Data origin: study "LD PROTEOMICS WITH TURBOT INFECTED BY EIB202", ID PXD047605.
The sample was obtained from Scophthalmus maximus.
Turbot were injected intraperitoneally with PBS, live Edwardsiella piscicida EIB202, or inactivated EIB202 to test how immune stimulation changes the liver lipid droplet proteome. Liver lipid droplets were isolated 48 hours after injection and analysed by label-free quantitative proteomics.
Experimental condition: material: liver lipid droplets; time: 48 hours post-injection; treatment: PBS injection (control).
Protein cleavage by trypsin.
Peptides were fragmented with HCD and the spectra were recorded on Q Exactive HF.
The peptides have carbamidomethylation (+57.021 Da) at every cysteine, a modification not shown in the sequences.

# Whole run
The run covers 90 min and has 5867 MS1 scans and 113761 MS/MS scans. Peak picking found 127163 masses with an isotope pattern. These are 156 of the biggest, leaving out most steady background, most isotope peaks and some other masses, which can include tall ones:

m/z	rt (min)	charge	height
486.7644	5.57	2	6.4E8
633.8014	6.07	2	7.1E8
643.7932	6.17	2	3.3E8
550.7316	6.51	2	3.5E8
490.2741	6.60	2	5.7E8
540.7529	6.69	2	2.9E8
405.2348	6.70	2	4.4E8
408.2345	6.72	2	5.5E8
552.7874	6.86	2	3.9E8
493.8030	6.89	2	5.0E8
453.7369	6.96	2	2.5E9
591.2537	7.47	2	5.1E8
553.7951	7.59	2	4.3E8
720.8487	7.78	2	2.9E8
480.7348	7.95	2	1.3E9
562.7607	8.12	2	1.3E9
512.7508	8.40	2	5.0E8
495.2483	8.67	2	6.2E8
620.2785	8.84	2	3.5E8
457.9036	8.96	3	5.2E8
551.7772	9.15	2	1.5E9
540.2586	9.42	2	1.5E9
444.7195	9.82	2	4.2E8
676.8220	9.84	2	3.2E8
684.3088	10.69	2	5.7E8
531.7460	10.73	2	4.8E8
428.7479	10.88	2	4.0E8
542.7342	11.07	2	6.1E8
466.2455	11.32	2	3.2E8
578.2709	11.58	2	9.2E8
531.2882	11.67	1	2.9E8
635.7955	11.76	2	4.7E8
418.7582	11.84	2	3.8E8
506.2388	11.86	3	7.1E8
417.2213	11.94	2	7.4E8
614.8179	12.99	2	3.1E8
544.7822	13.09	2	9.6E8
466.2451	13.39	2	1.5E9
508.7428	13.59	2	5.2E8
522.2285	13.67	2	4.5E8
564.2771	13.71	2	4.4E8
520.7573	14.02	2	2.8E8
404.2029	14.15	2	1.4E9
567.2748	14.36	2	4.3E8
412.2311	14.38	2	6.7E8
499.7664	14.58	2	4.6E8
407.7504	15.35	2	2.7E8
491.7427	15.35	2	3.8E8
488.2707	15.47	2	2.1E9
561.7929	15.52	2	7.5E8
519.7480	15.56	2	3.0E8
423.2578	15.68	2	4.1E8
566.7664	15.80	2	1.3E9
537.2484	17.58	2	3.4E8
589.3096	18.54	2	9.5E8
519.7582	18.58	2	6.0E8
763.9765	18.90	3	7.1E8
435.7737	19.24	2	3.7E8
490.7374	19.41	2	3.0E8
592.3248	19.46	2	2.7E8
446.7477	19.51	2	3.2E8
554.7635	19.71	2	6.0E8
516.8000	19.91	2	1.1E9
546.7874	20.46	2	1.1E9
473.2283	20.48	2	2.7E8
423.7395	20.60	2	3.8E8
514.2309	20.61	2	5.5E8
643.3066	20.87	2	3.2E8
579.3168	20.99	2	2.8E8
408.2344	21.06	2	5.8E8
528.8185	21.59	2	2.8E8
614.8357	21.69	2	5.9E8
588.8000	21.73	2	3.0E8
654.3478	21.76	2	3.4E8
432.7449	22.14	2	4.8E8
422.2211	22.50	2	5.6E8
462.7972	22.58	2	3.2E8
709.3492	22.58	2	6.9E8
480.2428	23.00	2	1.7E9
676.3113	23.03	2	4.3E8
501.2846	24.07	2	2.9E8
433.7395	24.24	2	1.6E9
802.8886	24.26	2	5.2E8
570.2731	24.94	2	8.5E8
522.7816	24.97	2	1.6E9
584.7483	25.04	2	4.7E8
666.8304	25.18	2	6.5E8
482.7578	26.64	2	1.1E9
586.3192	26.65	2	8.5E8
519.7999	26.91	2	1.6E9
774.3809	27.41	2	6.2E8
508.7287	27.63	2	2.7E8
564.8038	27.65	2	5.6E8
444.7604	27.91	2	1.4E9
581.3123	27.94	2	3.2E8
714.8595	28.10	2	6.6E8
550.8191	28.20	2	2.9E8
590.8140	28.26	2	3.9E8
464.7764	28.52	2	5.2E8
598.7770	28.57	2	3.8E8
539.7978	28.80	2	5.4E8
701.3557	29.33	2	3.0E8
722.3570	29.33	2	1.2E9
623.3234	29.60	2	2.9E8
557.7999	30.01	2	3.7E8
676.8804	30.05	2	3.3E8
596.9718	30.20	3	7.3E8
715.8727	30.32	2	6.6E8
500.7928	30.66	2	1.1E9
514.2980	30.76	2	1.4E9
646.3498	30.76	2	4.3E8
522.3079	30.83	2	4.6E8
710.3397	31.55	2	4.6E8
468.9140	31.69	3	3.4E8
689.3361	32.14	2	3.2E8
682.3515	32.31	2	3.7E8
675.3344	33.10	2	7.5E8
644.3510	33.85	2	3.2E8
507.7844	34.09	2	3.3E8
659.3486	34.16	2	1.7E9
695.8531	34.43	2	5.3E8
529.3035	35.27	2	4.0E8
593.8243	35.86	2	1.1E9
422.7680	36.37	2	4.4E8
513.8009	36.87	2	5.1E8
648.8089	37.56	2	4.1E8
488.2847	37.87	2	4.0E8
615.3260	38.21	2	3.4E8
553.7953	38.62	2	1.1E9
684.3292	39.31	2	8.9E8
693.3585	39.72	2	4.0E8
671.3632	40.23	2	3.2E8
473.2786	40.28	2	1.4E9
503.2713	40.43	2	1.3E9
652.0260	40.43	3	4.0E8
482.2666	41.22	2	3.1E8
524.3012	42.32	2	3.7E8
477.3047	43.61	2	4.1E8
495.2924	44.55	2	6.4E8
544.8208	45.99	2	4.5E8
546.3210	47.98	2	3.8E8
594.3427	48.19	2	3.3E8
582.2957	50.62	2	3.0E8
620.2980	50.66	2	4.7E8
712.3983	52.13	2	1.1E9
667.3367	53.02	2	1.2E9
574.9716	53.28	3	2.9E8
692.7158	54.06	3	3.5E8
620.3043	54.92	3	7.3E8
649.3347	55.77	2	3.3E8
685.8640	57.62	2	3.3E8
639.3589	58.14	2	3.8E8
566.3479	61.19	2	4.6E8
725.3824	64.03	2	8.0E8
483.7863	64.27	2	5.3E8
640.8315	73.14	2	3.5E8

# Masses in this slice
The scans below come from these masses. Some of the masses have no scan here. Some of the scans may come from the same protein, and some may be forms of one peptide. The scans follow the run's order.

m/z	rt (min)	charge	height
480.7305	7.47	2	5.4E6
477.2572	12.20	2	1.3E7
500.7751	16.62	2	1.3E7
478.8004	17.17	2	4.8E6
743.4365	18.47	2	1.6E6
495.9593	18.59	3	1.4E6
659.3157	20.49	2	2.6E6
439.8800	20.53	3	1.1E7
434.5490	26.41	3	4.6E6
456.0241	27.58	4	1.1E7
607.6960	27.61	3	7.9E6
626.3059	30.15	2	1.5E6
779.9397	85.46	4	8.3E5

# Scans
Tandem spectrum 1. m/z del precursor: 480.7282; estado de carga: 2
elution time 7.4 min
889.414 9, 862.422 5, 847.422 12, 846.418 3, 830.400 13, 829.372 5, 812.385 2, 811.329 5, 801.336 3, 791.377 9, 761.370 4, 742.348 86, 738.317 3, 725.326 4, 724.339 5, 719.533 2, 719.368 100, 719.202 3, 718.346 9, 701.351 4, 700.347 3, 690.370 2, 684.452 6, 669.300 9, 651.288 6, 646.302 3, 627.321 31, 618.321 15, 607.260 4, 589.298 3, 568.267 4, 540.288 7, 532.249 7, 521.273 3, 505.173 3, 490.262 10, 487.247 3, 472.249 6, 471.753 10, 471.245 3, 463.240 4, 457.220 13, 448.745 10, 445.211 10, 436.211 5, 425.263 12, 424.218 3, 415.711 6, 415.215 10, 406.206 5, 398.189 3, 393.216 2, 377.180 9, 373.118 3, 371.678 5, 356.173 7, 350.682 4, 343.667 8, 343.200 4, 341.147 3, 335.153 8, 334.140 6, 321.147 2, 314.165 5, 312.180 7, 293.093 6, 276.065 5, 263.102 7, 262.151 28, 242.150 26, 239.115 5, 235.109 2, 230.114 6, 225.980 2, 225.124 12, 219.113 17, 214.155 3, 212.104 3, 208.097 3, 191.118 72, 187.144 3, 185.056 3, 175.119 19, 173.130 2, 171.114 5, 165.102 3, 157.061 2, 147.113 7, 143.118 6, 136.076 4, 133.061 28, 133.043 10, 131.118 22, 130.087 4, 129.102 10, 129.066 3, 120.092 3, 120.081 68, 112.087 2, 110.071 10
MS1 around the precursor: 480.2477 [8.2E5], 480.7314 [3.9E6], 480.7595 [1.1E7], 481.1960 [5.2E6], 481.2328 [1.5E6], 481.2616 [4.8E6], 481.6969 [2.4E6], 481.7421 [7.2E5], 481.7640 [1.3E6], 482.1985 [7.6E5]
Peak labels: 175.119 = y1 | 312.180 = y2 | 425.263 = y3 | 540.288 = y4 | 627.321 = y5 | 314.165 = y5^2 | 742.348 = y6 | 371.678 = y6^2 | 889.414 = y7 | 445.211 = y7^2 | 219.113 = b2 | 334.140 = b3 | 724.339 = y6-H2O | 725.326 = y6-NH3 | 436.211 = y7-H2O^2 | 191.118 = a2 | 110.071 = H immonium | 112.087 = R-NH3 immonium | 120.081 = F immonium
Hits:
* AFDSDIHR (0.99)
From: Histidine ammonia-lyase (HAL, A0A8D3CUW2)
Further peaks fit a co-eluting peptide: IQTQIDSR, charge 2, m/z 480.76; its peaks: 242.150 = b2 | 262.151 = y2 | 343.200 = b3 | 377.180 = y3 | 490.262 = y4 | 618.321 = y5 | 719.368 = y6 | 847.422 = y7

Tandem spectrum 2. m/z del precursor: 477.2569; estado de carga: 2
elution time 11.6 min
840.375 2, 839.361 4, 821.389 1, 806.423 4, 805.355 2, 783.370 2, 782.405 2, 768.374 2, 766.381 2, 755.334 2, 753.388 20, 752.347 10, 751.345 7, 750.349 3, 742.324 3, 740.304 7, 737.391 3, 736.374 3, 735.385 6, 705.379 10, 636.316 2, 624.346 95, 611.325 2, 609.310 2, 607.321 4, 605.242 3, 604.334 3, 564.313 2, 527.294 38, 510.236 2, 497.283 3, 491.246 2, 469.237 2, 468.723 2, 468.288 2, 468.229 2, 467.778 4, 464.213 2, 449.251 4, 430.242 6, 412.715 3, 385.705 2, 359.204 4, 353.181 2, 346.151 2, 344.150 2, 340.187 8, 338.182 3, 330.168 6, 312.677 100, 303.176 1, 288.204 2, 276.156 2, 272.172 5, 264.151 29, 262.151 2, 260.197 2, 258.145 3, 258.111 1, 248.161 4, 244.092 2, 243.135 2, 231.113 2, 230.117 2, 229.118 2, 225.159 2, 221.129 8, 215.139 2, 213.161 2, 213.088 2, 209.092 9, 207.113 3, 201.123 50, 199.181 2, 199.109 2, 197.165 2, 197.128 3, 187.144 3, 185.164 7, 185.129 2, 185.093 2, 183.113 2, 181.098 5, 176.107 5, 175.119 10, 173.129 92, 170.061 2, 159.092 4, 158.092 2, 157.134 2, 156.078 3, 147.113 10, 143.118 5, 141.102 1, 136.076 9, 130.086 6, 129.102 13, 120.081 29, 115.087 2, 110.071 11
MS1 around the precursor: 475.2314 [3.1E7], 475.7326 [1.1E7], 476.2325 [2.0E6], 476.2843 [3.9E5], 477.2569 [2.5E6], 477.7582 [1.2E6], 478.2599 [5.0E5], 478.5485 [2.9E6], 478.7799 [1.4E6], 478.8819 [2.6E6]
Peak labels: 175.119 = y1 | 272.172 = y2 | 359.204 = y3 | 430.242 = y4 | 527.294 = y5 | 264.151 = y5^2 | 624.346 = y6 | 312.677 = y6^2 | 753.388 = y7 | 201.123 = b2 | 330.168 = b3 | 158.092 = y1-NH3 | 207.113 = y4-NH3^2 | 607.321 = y6-NH3 | 735.385 = y7-H2O | 183.113 = b2-H2O | 173.129 = a2 | 185.093 = internal SP | 215.139 = internal LE-CO | 243.135 = internal LE | 340.187 = internal LEP | 353.181 = internal PPAS
Hits:
* SLEPPASPR (0.99)
From: Histidine ammonia-lyase (HAL, A0A8D3CUW2)

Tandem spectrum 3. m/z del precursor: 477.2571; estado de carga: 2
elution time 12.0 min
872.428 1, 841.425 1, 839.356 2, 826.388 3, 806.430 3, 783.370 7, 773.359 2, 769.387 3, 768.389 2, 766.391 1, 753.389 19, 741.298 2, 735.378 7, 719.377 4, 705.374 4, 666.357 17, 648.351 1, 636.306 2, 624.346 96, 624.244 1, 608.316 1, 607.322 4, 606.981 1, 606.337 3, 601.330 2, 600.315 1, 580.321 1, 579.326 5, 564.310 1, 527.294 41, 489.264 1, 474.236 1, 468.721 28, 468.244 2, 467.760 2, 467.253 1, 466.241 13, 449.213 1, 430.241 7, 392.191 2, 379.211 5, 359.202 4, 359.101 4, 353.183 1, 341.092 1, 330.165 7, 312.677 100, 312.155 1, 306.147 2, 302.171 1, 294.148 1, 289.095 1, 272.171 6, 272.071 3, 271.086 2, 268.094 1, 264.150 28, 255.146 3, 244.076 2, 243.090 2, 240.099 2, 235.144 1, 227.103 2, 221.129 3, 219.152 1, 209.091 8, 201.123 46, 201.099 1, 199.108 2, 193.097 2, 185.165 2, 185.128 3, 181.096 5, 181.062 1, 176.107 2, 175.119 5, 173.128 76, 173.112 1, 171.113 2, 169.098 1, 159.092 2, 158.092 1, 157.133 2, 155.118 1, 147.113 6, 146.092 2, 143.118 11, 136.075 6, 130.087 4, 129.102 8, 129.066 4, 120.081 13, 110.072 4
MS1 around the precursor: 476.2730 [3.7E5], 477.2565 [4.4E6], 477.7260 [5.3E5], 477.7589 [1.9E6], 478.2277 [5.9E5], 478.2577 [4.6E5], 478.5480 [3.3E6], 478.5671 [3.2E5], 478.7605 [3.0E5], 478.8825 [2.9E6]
The same precursor as scan 2 and at about the same time. Recurring here: scan 2's y2, y3, y4, y5, y5^2, y6, y6^2 and y7.
Peak labels: 175.119 = y1 | 272.171 = y2 | 359.202 = y3 | 430.241 = y4 | 527.294 = y5 | 264.150 = y5^2 | 624.346 = y6 | 312.677 = y6^2 | 753.389 = y7 | 201.123 = b2 | 330.165 = b3 | 158.092 = y1-NH3 | 255.146 = y2-NH3 | 606.337 = y6-H2O | 607.322 = y6-NH3 | 735.378 = y7-H2O | 312.155 = b3-H2O | 173.128 = a2 | 302.171 = a3 | 169.098 = internal PA | 199.108 = internal EP-CO | 209.091 = internal EP-H2O | 227.103 = internal EP | 353.183 = internal PPAS
Hits:
* SLEPPASPR (0.99)
From: Histidine ammonia-lyase (HAL, A0A8D3CUW2)

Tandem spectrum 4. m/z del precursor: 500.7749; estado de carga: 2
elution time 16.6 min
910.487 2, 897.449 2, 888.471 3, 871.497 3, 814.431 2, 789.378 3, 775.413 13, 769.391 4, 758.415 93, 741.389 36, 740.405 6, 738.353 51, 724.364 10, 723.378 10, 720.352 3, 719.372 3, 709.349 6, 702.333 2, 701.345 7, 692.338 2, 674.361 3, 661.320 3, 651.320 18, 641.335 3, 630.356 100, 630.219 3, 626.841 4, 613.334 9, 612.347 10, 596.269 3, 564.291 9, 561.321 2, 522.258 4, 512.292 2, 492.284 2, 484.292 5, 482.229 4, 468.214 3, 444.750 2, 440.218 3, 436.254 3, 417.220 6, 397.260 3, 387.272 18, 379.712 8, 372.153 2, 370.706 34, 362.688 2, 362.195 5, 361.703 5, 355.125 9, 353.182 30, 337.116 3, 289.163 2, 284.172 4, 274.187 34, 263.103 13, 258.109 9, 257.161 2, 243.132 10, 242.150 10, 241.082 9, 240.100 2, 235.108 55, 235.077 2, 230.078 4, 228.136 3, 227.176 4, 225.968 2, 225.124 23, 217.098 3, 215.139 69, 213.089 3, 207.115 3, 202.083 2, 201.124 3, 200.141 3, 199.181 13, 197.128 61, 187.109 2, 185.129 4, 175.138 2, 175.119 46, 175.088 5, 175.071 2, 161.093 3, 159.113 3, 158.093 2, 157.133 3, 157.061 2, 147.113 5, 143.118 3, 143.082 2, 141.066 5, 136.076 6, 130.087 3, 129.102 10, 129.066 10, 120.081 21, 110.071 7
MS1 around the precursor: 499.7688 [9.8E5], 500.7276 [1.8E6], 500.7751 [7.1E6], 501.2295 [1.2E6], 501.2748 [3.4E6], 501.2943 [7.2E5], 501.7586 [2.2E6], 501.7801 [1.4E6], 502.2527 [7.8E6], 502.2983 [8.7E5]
Peak labels: 175.119 = y1 | 274.187 = y2 | 387.272 = y3 | 630.356 = y5 | 758.415 = y6 | 379.712 = y6^2 | 871.497 = y7 | 436.254 = y7^2 | 243.132 = b2 | 158.093 = y1-NH3 | 257.161 = y2-NH3 | 484.292 = y4-NH3 | 612.347 = y5-H2O | 613.334 = y5-NH3 | 740.405 = y6-H2O | 741.389 = y6-NH3 | 370.706 = y6-H2O^2 | 225.124 = b2-H2O | 353.182 = b3-H2O | 482.229 = b4-H2O | 596.269 = b5-H2O | 709.349 = b6-H2O | 215.139 = a2 | 200.141 = internal NL-CO | 228.136 = internal NL | 242.150 = internal LQ | 258.109 = internal QE | 372.153 = internal QEN
Hits:
* ELQENLVR (0.90)
From: Histidine ammonia-lyase (HAL, A0A8D3CUW2)
Further peaks fit a co-eluting peptide: DFSSFQNR, charge 2, m/z 500.73; its peaks: 263.103 = b2 | 289.163 = y2 | 417.220 = y3 | 564.291 = y4 | 651.320 = y5 | 738.353 = y6

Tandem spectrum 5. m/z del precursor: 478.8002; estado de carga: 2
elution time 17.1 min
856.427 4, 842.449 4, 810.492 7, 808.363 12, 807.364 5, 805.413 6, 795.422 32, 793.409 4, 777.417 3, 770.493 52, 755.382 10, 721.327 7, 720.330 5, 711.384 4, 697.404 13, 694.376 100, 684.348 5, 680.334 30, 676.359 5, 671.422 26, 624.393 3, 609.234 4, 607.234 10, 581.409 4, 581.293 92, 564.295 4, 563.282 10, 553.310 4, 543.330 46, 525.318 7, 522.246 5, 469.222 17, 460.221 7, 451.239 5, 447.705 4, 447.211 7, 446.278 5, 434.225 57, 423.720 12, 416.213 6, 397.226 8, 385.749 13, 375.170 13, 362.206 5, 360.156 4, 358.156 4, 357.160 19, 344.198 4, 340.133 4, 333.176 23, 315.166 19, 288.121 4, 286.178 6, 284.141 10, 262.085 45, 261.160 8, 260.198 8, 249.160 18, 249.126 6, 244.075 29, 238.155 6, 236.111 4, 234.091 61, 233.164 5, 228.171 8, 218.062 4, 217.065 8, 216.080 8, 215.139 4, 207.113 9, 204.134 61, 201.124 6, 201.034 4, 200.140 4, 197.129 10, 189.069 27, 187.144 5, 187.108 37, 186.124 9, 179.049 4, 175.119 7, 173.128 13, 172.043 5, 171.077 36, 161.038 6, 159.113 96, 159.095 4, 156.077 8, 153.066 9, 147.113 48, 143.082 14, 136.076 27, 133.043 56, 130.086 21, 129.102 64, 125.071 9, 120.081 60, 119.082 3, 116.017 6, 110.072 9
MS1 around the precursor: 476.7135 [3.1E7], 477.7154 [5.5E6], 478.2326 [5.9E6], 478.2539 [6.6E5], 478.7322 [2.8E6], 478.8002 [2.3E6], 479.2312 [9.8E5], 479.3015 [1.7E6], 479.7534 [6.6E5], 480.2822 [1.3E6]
Peak labels: 147.113 = y1 | 260.198 = y2 | 446.278 = y3 | 543.330 = y4 | 671.422 = y5 | 770.493 = y6 | 385.749 = y6^2 | 187.108 = b2 | 286.178 = b3 | 697.404 = b6 | 810.492 = b7 | 129.102 = y1-H2O | 130.086 = y1-NH3 | 525.318 = y4-H2O | 159.113 = a2 | 397.226 = internal PWI | 159.095 = W immonium
Hits:
* SVVKPWIK (0.99)
From: Histidine ammonia-lyase (HAL, A0A8D3CUW2)

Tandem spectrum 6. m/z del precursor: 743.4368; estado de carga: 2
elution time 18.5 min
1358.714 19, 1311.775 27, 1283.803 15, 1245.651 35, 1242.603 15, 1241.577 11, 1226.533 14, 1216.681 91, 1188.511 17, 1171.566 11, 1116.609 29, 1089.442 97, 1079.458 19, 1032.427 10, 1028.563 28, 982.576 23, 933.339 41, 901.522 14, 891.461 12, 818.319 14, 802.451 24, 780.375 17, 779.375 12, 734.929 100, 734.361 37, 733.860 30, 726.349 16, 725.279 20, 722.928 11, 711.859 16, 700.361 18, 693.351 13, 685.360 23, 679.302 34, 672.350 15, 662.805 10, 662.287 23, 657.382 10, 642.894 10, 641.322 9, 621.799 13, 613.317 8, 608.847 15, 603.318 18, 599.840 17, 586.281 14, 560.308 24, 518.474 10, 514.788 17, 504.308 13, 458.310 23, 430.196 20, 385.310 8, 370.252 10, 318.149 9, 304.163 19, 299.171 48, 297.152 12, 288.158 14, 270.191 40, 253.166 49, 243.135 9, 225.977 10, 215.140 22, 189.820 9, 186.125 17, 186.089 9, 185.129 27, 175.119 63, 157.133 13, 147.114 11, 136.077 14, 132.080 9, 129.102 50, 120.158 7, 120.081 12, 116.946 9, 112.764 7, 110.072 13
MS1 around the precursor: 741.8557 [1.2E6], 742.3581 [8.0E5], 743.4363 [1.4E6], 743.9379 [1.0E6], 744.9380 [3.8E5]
Peak labels: 175.119 = y1 | 458.310 = y4 | 982.576 = y9 | 560.308 = y10^2 | 1216.681 = y11 | 608.847 = y11^2 | 270.191 = b2 | 504.308 = b4 | 1028.563 = b9 | 514.788 = b9^2 | 599.840 = b11^2 | 1311.775 = b12 | 253.166 = b2-NH3 | 734.929 = precursor-NH3^2 | 299.171 = internal GQI | 110.072 = H immonium
Hits:
* LRPHPGQIEVALR (0.98)
From: Histidine ammonia-lyase (HAL, A0A8D3CUW2)

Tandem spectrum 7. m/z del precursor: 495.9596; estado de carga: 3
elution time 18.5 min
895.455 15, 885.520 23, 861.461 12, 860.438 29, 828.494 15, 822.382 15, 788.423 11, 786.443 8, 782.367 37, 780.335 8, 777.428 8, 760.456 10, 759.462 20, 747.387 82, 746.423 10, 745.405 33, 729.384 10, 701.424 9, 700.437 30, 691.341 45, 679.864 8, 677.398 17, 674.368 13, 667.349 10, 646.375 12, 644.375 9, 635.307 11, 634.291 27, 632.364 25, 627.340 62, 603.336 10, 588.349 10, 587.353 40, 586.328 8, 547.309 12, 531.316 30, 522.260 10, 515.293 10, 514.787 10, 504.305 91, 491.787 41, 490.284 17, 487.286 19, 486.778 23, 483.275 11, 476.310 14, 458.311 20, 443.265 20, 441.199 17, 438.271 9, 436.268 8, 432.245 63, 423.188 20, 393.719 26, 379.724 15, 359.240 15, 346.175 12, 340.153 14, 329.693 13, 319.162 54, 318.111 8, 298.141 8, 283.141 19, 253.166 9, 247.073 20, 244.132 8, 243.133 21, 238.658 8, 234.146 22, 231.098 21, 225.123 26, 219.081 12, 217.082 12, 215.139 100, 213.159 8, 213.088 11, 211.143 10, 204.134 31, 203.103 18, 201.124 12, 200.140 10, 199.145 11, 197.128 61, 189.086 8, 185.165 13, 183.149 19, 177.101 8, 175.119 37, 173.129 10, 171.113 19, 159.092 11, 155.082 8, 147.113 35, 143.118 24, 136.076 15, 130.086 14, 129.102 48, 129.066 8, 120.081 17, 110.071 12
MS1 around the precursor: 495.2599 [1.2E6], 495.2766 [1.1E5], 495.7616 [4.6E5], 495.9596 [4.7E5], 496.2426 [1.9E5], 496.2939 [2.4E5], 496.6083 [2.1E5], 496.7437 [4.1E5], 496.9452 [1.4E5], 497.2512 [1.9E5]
Same neutral mass as scan 6, at another charge and at about the same time. Shared peaks include that scan's b4, b9^2, y1 and y4.
Peak labels: 175.119 = y1 | 359.240 = y3 | 458.311 = y4 | 587.353 = y5 | 700.437 = y6 | 828.494 = y7 | 885.520 = y8 | 443.265 = y8^2 | 491.787 = y9^2 | 504.305 = b4 | 329.693 = b6^2 | 786.443 = b7 | 393.719 = b7^2 | 514.787 = b9^2 | 483.275 = y9-NH3^2 | 253.166 = b2-NH3 | 487.286 = b4-NH3 | 476.310 = a4 | 490.284 = precursor-NH3^3 | 283.141 = internal PGQ | 110.071 = H immonium | 515.293 = b9^2+i
Hits:
* LRPHPGQIEVALR (0.99)
From: Histidine ammonia-lyase (HAL, A0A8D3CUW2)

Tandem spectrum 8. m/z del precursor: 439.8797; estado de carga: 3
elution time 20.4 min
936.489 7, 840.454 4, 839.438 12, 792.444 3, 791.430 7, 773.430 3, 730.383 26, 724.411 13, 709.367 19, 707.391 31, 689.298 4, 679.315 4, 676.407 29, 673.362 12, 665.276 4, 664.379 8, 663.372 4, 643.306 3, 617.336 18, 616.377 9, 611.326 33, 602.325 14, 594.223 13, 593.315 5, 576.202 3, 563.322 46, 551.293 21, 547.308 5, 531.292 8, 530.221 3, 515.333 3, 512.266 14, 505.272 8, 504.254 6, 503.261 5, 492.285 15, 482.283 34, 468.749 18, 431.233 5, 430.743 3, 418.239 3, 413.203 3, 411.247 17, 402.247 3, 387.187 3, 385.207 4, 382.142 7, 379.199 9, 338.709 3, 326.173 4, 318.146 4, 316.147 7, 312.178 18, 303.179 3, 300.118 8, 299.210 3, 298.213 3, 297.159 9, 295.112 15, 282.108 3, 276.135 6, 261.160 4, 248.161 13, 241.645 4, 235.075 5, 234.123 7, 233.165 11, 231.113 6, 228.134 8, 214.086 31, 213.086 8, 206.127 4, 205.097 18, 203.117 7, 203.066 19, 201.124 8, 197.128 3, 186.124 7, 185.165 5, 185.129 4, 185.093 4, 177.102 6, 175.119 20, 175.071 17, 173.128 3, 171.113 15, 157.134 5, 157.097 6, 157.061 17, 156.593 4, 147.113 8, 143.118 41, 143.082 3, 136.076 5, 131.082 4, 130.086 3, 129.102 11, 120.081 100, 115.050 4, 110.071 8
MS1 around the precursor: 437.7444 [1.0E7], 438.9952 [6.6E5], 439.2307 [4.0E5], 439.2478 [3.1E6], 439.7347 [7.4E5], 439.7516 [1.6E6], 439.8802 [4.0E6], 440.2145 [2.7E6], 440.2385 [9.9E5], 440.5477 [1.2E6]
Peak labels: 175.119 = y1 | 312.178 = y2 | 156.593 = y2^2 | 411.247 = y3 | 206.127 = y3^2 | 482.283 = y4 | 241.645 = y4^2 | 611.326 = y5 | 724.411 = y6 | 839.438 = y7 | 936.489 = y8 | 468.749 = y8^2 | 512.266 = y9^2 | 295.112 = b2 | 382.142 = b3 | 594.223 = b5 | 593.315 = y5-H2O | 297.159 = y5-H2O^2 | 707.391 = y6-NH3 | 503.261 = y9-H2O^2 | 231.113 = b2-CH4SO | 318.146 = b3-CH4SO | 530.221 = b5-CH4SO | 643.306 = b6-CH4SO | 689.298 = b6-H2O | 282.108 = internal SPD-H2O | 300.118 = internal SPD | 326.173 = internal PDI | 413.203 = internal SPDI | 110.071 = H immonium | 120.081 = F immonium
Hits:
* FM[+15.9949]SPDIEAVHR (0.99)
From: Histidine ammonia-lyase (HAL, A0A8D3CUW2)

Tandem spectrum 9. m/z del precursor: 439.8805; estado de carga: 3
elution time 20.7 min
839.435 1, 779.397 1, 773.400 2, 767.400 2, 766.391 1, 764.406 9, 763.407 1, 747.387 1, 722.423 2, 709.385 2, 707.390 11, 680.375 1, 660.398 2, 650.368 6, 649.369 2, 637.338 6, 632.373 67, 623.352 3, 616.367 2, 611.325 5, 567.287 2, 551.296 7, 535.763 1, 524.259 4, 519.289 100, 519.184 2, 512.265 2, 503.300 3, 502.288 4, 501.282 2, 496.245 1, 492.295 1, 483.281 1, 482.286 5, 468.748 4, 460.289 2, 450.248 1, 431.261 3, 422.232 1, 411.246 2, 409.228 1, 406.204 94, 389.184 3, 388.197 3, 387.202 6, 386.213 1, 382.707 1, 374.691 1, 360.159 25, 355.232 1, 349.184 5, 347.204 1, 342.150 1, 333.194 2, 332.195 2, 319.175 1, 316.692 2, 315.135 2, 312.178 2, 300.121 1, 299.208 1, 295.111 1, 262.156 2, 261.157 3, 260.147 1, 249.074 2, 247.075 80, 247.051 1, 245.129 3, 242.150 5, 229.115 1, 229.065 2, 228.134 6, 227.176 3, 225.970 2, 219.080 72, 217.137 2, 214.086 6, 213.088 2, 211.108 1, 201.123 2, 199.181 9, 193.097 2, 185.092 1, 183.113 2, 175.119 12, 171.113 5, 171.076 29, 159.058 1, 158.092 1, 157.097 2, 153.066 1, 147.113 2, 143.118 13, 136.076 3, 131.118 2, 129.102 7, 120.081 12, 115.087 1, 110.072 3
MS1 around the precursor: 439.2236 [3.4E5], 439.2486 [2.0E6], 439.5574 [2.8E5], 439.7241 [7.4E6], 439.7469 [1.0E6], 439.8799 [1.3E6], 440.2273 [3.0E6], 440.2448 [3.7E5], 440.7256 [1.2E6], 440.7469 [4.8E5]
The same precursor as scan 8 and at about the same time. The peaks in common include that scan's y1, y2, y3, y4, y5, y7, y8^2 and y9^2.
Peak labels: 175.119 = y1 | 312.178 = y2 | 411.246 = y3 | 482.286 = y4 | 611.325 = y5 | 839.435 = y7 | 468.748 = y8^2 | 512.265 = y9^2 | 295.111 = b2 | 158.092 = y1-NH3 | 707.390 = y6-NH3 | 110.072 = H immonium | 120.081 = F immonium
Hits:
* FM[+15.9949]SPDIEAVHR (0.90)
From: Histidine ammonia-lyase (HAL, A0A8D3CUW2)
Further peaks fit a co-eluting peptide: LNFAVANK, charge 2, m/z 438.75; its peaks: 147.113 = y1 | 228.134 = b2 | 261.157 = y2 | 332.195 = y3 | 431.261 = y4 | 649.369 = y6 | 763.407 = y7

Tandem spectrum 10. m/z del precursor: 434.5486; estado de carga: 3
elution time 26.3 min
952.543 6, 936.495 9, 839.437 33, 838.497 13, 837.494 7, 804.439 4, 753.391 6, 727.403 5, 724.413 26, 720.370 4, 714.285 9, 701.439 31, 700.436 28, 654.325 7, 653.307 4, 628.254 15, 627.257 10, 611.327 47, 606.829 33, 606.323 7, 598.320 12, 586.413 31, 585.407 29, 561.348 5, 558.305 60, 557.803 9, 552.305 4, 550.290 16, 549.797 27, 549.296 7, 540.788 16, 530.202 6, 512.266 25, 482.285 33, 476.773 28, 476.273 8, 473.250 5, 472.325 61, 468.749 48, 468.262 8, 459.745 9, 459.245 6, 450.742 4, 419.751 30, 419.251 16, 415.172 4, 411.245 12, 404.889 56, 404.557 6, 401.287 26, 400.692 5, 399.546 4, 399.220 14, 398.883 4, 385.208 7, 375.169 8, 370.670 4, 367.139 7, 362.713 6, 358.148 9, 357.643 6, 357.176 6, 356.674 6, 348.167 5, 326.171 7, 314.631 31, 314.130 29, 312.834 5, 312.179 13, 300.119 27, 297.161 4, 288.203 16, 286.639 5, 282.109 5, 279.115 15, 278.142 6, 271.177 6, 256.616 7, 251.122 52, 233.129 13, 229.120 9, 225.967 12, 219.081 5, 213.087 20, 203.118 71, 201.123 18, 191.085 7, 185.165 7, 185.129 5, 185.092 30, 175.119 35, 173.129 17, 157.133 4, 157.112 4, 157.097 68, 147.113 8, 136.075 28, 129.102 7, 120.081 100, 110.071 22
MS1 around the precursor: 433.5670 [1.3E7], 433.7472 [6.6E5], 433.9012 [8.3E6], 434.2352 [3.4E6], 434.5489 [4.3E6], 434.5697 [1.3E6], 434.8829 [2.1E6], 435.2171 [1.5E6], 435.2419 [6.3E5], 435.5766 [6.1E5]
Against scan 8, this peptide measures about 15.99 Da lighter. Shared peaks include scan 8's y3, y4, y5, y6, y7, y8, y8^2 and y9^2. Moved by the same mass: scan 8's b2 to 279.115.
Peak labels: 175.119 = y1 | 312.179 = y2 | 411.245 = y3 | 482.285 = y4 | 611.327 = y5 | 724.413 = y6 | 362.713 = y6^2 | 839.437 = y7 | 936.495 = y8 | 468.749 = y8^2 | 312.834 = y8^3 | 512.266 = y9^2 | 279.115 = b2 | 233.129 = y4-NH3^2 | 297.161 = y5-H2O^2 | 459.745 = y8-H2O^2 | 251.122 = a2 | 282.109 = internal SPD-H2O | 300.119 = internal SPD | 326.171 = internal PDI | 110.071 = H immonium | 120.081 = F immonium
Hits:
* FMSPDIEAVHR (0.99)
From: Histidine ammonia-lyase (HAL, A0A8D3CUW2)
Further peaks fit a co-eluting peptide: SPYNHDIALLR, charge 3, m/z 433.57; its peaks: 185.092 = b2 | 288.203 = y2 | 401.287 = y3 | 472.325 = y4 | 585.407 = y5 | 700.436 = y6 | 714.285 = b6 | 837.494 = y7

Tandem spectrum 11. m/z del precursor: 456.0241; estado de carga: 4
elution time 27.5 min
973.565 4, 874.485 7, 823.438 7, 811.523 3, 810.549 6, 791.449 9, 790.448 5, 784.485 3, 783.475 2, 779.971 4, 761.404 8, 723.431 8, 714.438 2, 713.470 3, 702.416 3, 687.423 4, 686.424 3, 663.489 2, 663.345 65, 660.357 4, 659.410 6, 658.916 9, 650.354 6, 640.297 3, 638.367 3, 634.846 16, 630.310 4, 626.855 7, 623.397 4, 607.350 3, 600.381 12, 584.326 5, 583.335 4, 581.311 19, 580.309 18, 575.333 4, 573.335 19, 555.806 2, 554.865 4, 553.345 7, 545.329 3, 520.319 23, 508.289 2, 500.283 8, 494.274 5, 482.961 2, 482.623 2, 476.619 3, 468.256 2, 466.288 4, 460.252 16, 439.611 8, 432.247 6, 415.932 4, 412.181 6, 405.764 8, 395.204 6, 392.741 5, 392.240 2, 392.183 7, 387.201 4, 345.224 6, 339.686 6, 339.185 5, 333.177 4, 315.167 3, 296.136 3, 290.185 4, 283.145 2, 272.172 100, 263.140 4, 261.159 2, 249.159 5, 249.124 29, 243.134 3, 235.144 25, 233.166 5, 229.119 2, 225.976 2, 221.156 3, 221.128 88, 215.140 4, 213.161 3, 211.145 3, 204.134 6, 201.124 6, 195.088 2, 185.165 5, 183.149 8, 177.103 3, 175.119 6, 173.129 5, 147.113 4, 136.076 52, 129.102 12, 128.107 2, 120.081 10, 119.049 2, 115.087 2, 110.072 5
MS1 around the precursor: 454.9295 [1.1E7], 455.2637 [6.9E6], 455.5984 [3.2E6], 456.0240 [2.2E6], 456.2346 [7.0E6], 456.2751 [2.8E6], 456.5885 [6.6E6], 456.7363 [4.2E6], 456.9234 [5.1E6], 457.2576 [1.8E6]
Peak labels: 147.113 = y1 | 600.381 = y5 | 713.470 = y6 | 405.764 = y7^2 | 554.865 = y10^2 | 623.397 = y11^2 | 415.932 = y11^3 | 658.916 = y12^2 | 439.611 = y12^3 | 723.431 = y13^2 | 482.623 = y13^3 | 779.971 = y14^2 | 520.319 = y14^3 | 553.345 = y15^3 | 263.140 = b2 | 129.102 = y1-H2O | 714.438 = y13-H2O^2 | 702.416 = b13-H2O^2 | 235.144 = a2 | 110.072 = H immonium | 136.076 = Y immonium | 482.961 = y13^3+i
Hits:
* YVLEAHGLKPISLRPK (0.99)
From: Histidine ammonia-lyase (HAL, A0A8D3CUW2)
Further peaks fit a co-eluting peptide: KPEGPAPIIDAVR, charge 3, m/z 454.93; its peaks: 175.119 = y1 | 345.224 = y3 | 460.252 = y4 | 573.335 = y5 | 580.309 = b6 | 686.424 = y6 | 783.475 = y7 | 790.448 = b8

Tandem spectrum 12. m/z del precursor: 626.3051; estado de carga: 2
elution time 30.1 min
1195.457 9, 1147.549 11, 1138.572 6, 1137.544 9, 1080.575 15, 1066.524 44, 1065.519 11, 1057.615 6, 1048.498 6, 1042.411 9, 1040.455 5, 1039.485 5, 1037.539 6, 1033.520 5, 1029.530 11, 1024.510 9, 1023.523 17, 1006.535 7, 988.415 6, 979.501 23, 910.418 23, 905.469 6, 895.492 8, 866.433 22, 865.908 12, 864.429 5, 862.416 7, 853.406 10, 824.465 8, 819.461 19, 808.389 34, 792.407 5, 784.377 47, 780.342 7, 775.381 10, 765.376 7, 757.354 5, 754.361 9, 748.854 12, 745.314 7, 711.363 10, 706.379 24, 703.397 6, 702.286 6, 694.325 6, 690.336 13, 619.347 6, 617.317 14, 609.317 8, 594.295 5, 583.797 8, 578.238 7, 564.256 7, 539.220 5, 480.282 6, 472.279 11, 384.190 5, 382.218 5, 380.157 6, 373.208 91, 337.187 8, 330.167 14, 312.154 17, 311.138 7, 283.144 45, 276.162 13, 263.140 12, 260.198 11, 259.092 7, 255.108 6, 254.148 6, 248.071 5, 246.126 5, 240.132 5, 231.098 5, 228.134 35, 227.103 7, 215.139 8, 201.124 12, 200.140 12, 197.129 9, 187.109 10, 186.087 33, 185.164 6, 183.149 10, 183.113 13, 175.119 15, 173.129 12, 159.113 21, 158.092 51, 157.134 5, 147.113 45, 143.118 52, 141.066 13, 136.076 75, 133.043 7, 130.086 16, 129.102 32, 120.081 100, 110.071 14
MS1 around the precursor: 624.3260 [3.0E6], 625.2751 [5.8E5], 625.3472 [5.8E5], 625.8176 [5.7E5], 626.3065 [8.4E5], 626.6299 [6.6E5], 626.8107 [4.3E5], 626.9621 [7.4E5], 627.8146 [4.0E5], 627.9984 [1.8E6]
Peak labels: 147.113 = y1 | 373.208 = y3 | 472.279 = y4 | 619.347 = y5 | 706.379 = y6 | 819.461 = y7 | 979.501 = y8 | 1066.524 = y9 | 1137.544 = y10 | 186.087 = b2 | 780.342 = b7 | 129.102 = y1-H2O | 130.086 = y1-NH3 | 1048.498 = y9-H2O | 255.108 = b3-H2O | 158.092 = a2 | 120.081 = F immonium | 133.043 = C(cam) immonium
Hits:
* NASCLSFVPEK (0.99)
From: Histidine ammonia-lyase (HAL, A0A8D3CUW2)

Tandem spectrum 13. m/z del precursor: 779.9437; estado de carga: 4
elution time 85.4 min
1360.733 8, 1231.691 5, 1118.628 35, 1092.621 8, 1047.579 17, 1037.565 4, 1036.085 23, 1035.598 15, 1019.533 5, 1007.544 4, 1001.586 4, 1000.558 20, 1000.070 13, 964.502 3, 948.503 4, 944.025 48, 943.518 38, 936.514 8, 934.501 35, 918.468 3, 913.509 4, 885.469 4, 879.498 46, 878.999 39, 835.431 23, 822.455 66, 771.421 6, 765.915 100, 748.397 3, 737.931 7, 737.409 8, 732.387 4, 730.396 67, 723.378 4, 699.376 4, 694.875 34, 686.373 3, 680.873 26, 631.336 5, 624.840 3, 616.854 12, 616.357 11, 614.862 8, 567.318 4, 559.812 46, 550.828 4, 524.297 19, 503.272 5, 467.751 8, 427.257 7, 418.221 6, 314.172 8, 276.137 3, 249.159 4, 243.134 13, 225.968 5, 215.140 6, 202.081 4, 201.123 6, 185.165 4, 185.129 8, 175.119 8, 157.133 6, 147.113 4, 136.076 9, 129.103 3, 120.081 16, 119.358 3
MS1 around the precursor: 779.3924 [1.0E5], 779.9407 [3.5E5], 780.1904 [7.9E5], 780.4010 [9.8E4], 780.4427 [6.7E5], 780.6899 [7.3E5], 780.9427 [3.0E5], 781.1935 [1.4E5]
Peak labels: 175.119 = y1 | 550.828 = y9^2 | 614.862 = y10^2 | 694.875 = y11^2 | 730.396 = y12^2 | 765.915 = y13^2 | 822.455 = y14^2 | 878.999 = y15^2 | 943.518 = y16^2 | 1000.070 = y17^2 | 1035.598 = y18^2 | 835.431 = b7 | 418.221 = b7^2 | 934.501 = b8 | 467.751 = b8^2 | 1047.579 = b9 | 524.297 = b9^2 | 1118.628 = b10 | 559.812 = b10^2 | 1231.691 = b11 | 616.357 = b11^2 | 1360.733 = b12 | 680.873 = b12^2 | 737.409 = b13^2 | 1037.565 = b19^2 | 913.509 = y7-NH3 | 686.373 = y11-NH3^2 | 936.514 = b17-NH3^2 | 185.165 = a2 | 157.133 = internal LA-CO | 185.129 = internal LA | 215.140 = internal IE-CO | 243.134 = internal IE | 314.172 = internal AIE | 427.257 = internal LAIE | 120.081 = F immonium | 616.854 = b11^2+i | 879.498 = y15^2+i | 944.025 = y16^2+i
Hits:
* VIEHVEQVLAIELLAACQGIEFLRPLR (0.90)
From: Histidine ammonia-lyase (HAL, A0A8D3CUW2)

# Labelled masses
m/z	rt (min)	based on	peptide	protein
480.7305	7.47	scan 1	AFDSDIHR	HAL
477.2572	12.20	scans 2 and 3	SLEPPASPR	HAL
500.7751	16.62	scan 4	ELQENLVR	HAL
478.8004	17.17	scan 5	SVVKPWIK	HAL
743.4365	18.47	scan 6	LRPHPGQIEVALR	HAL
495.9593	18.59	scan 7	LRPHPGQIEVALR	HAL
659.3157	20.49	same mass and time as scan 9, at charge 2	FM[+15.9949]SPDIEAVHR	HAL
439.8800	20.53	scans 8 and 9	FM[+15.9949]SPDIEAVHR	HAL
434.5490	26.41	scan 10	FMSPDIEAVHR	HAL
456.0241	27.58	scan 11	YVLEAHGLKPISLRPK	HAL
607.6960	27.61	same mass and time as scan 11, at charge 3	YVLEAHGLKPISLRPK	HAL
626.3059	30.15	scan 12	NASCLSFVPEK	HAL
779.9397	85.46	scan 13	VIEHVEQVLAIELLAACQGIEFLRPLR	HAL

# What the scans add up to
- Scans 1, 2, 3, 4, 5, 6, 7, 8, 9, 10, 11, 12 and 13: 9 peptides of Histidine ammonia-lyase (HAL, A0A8D3CUW2). These scans cover residues 182-189, 235-245, 282-297, 344-364, 542-568, 582-589, 592-602 and 637-645 of its 663 residues.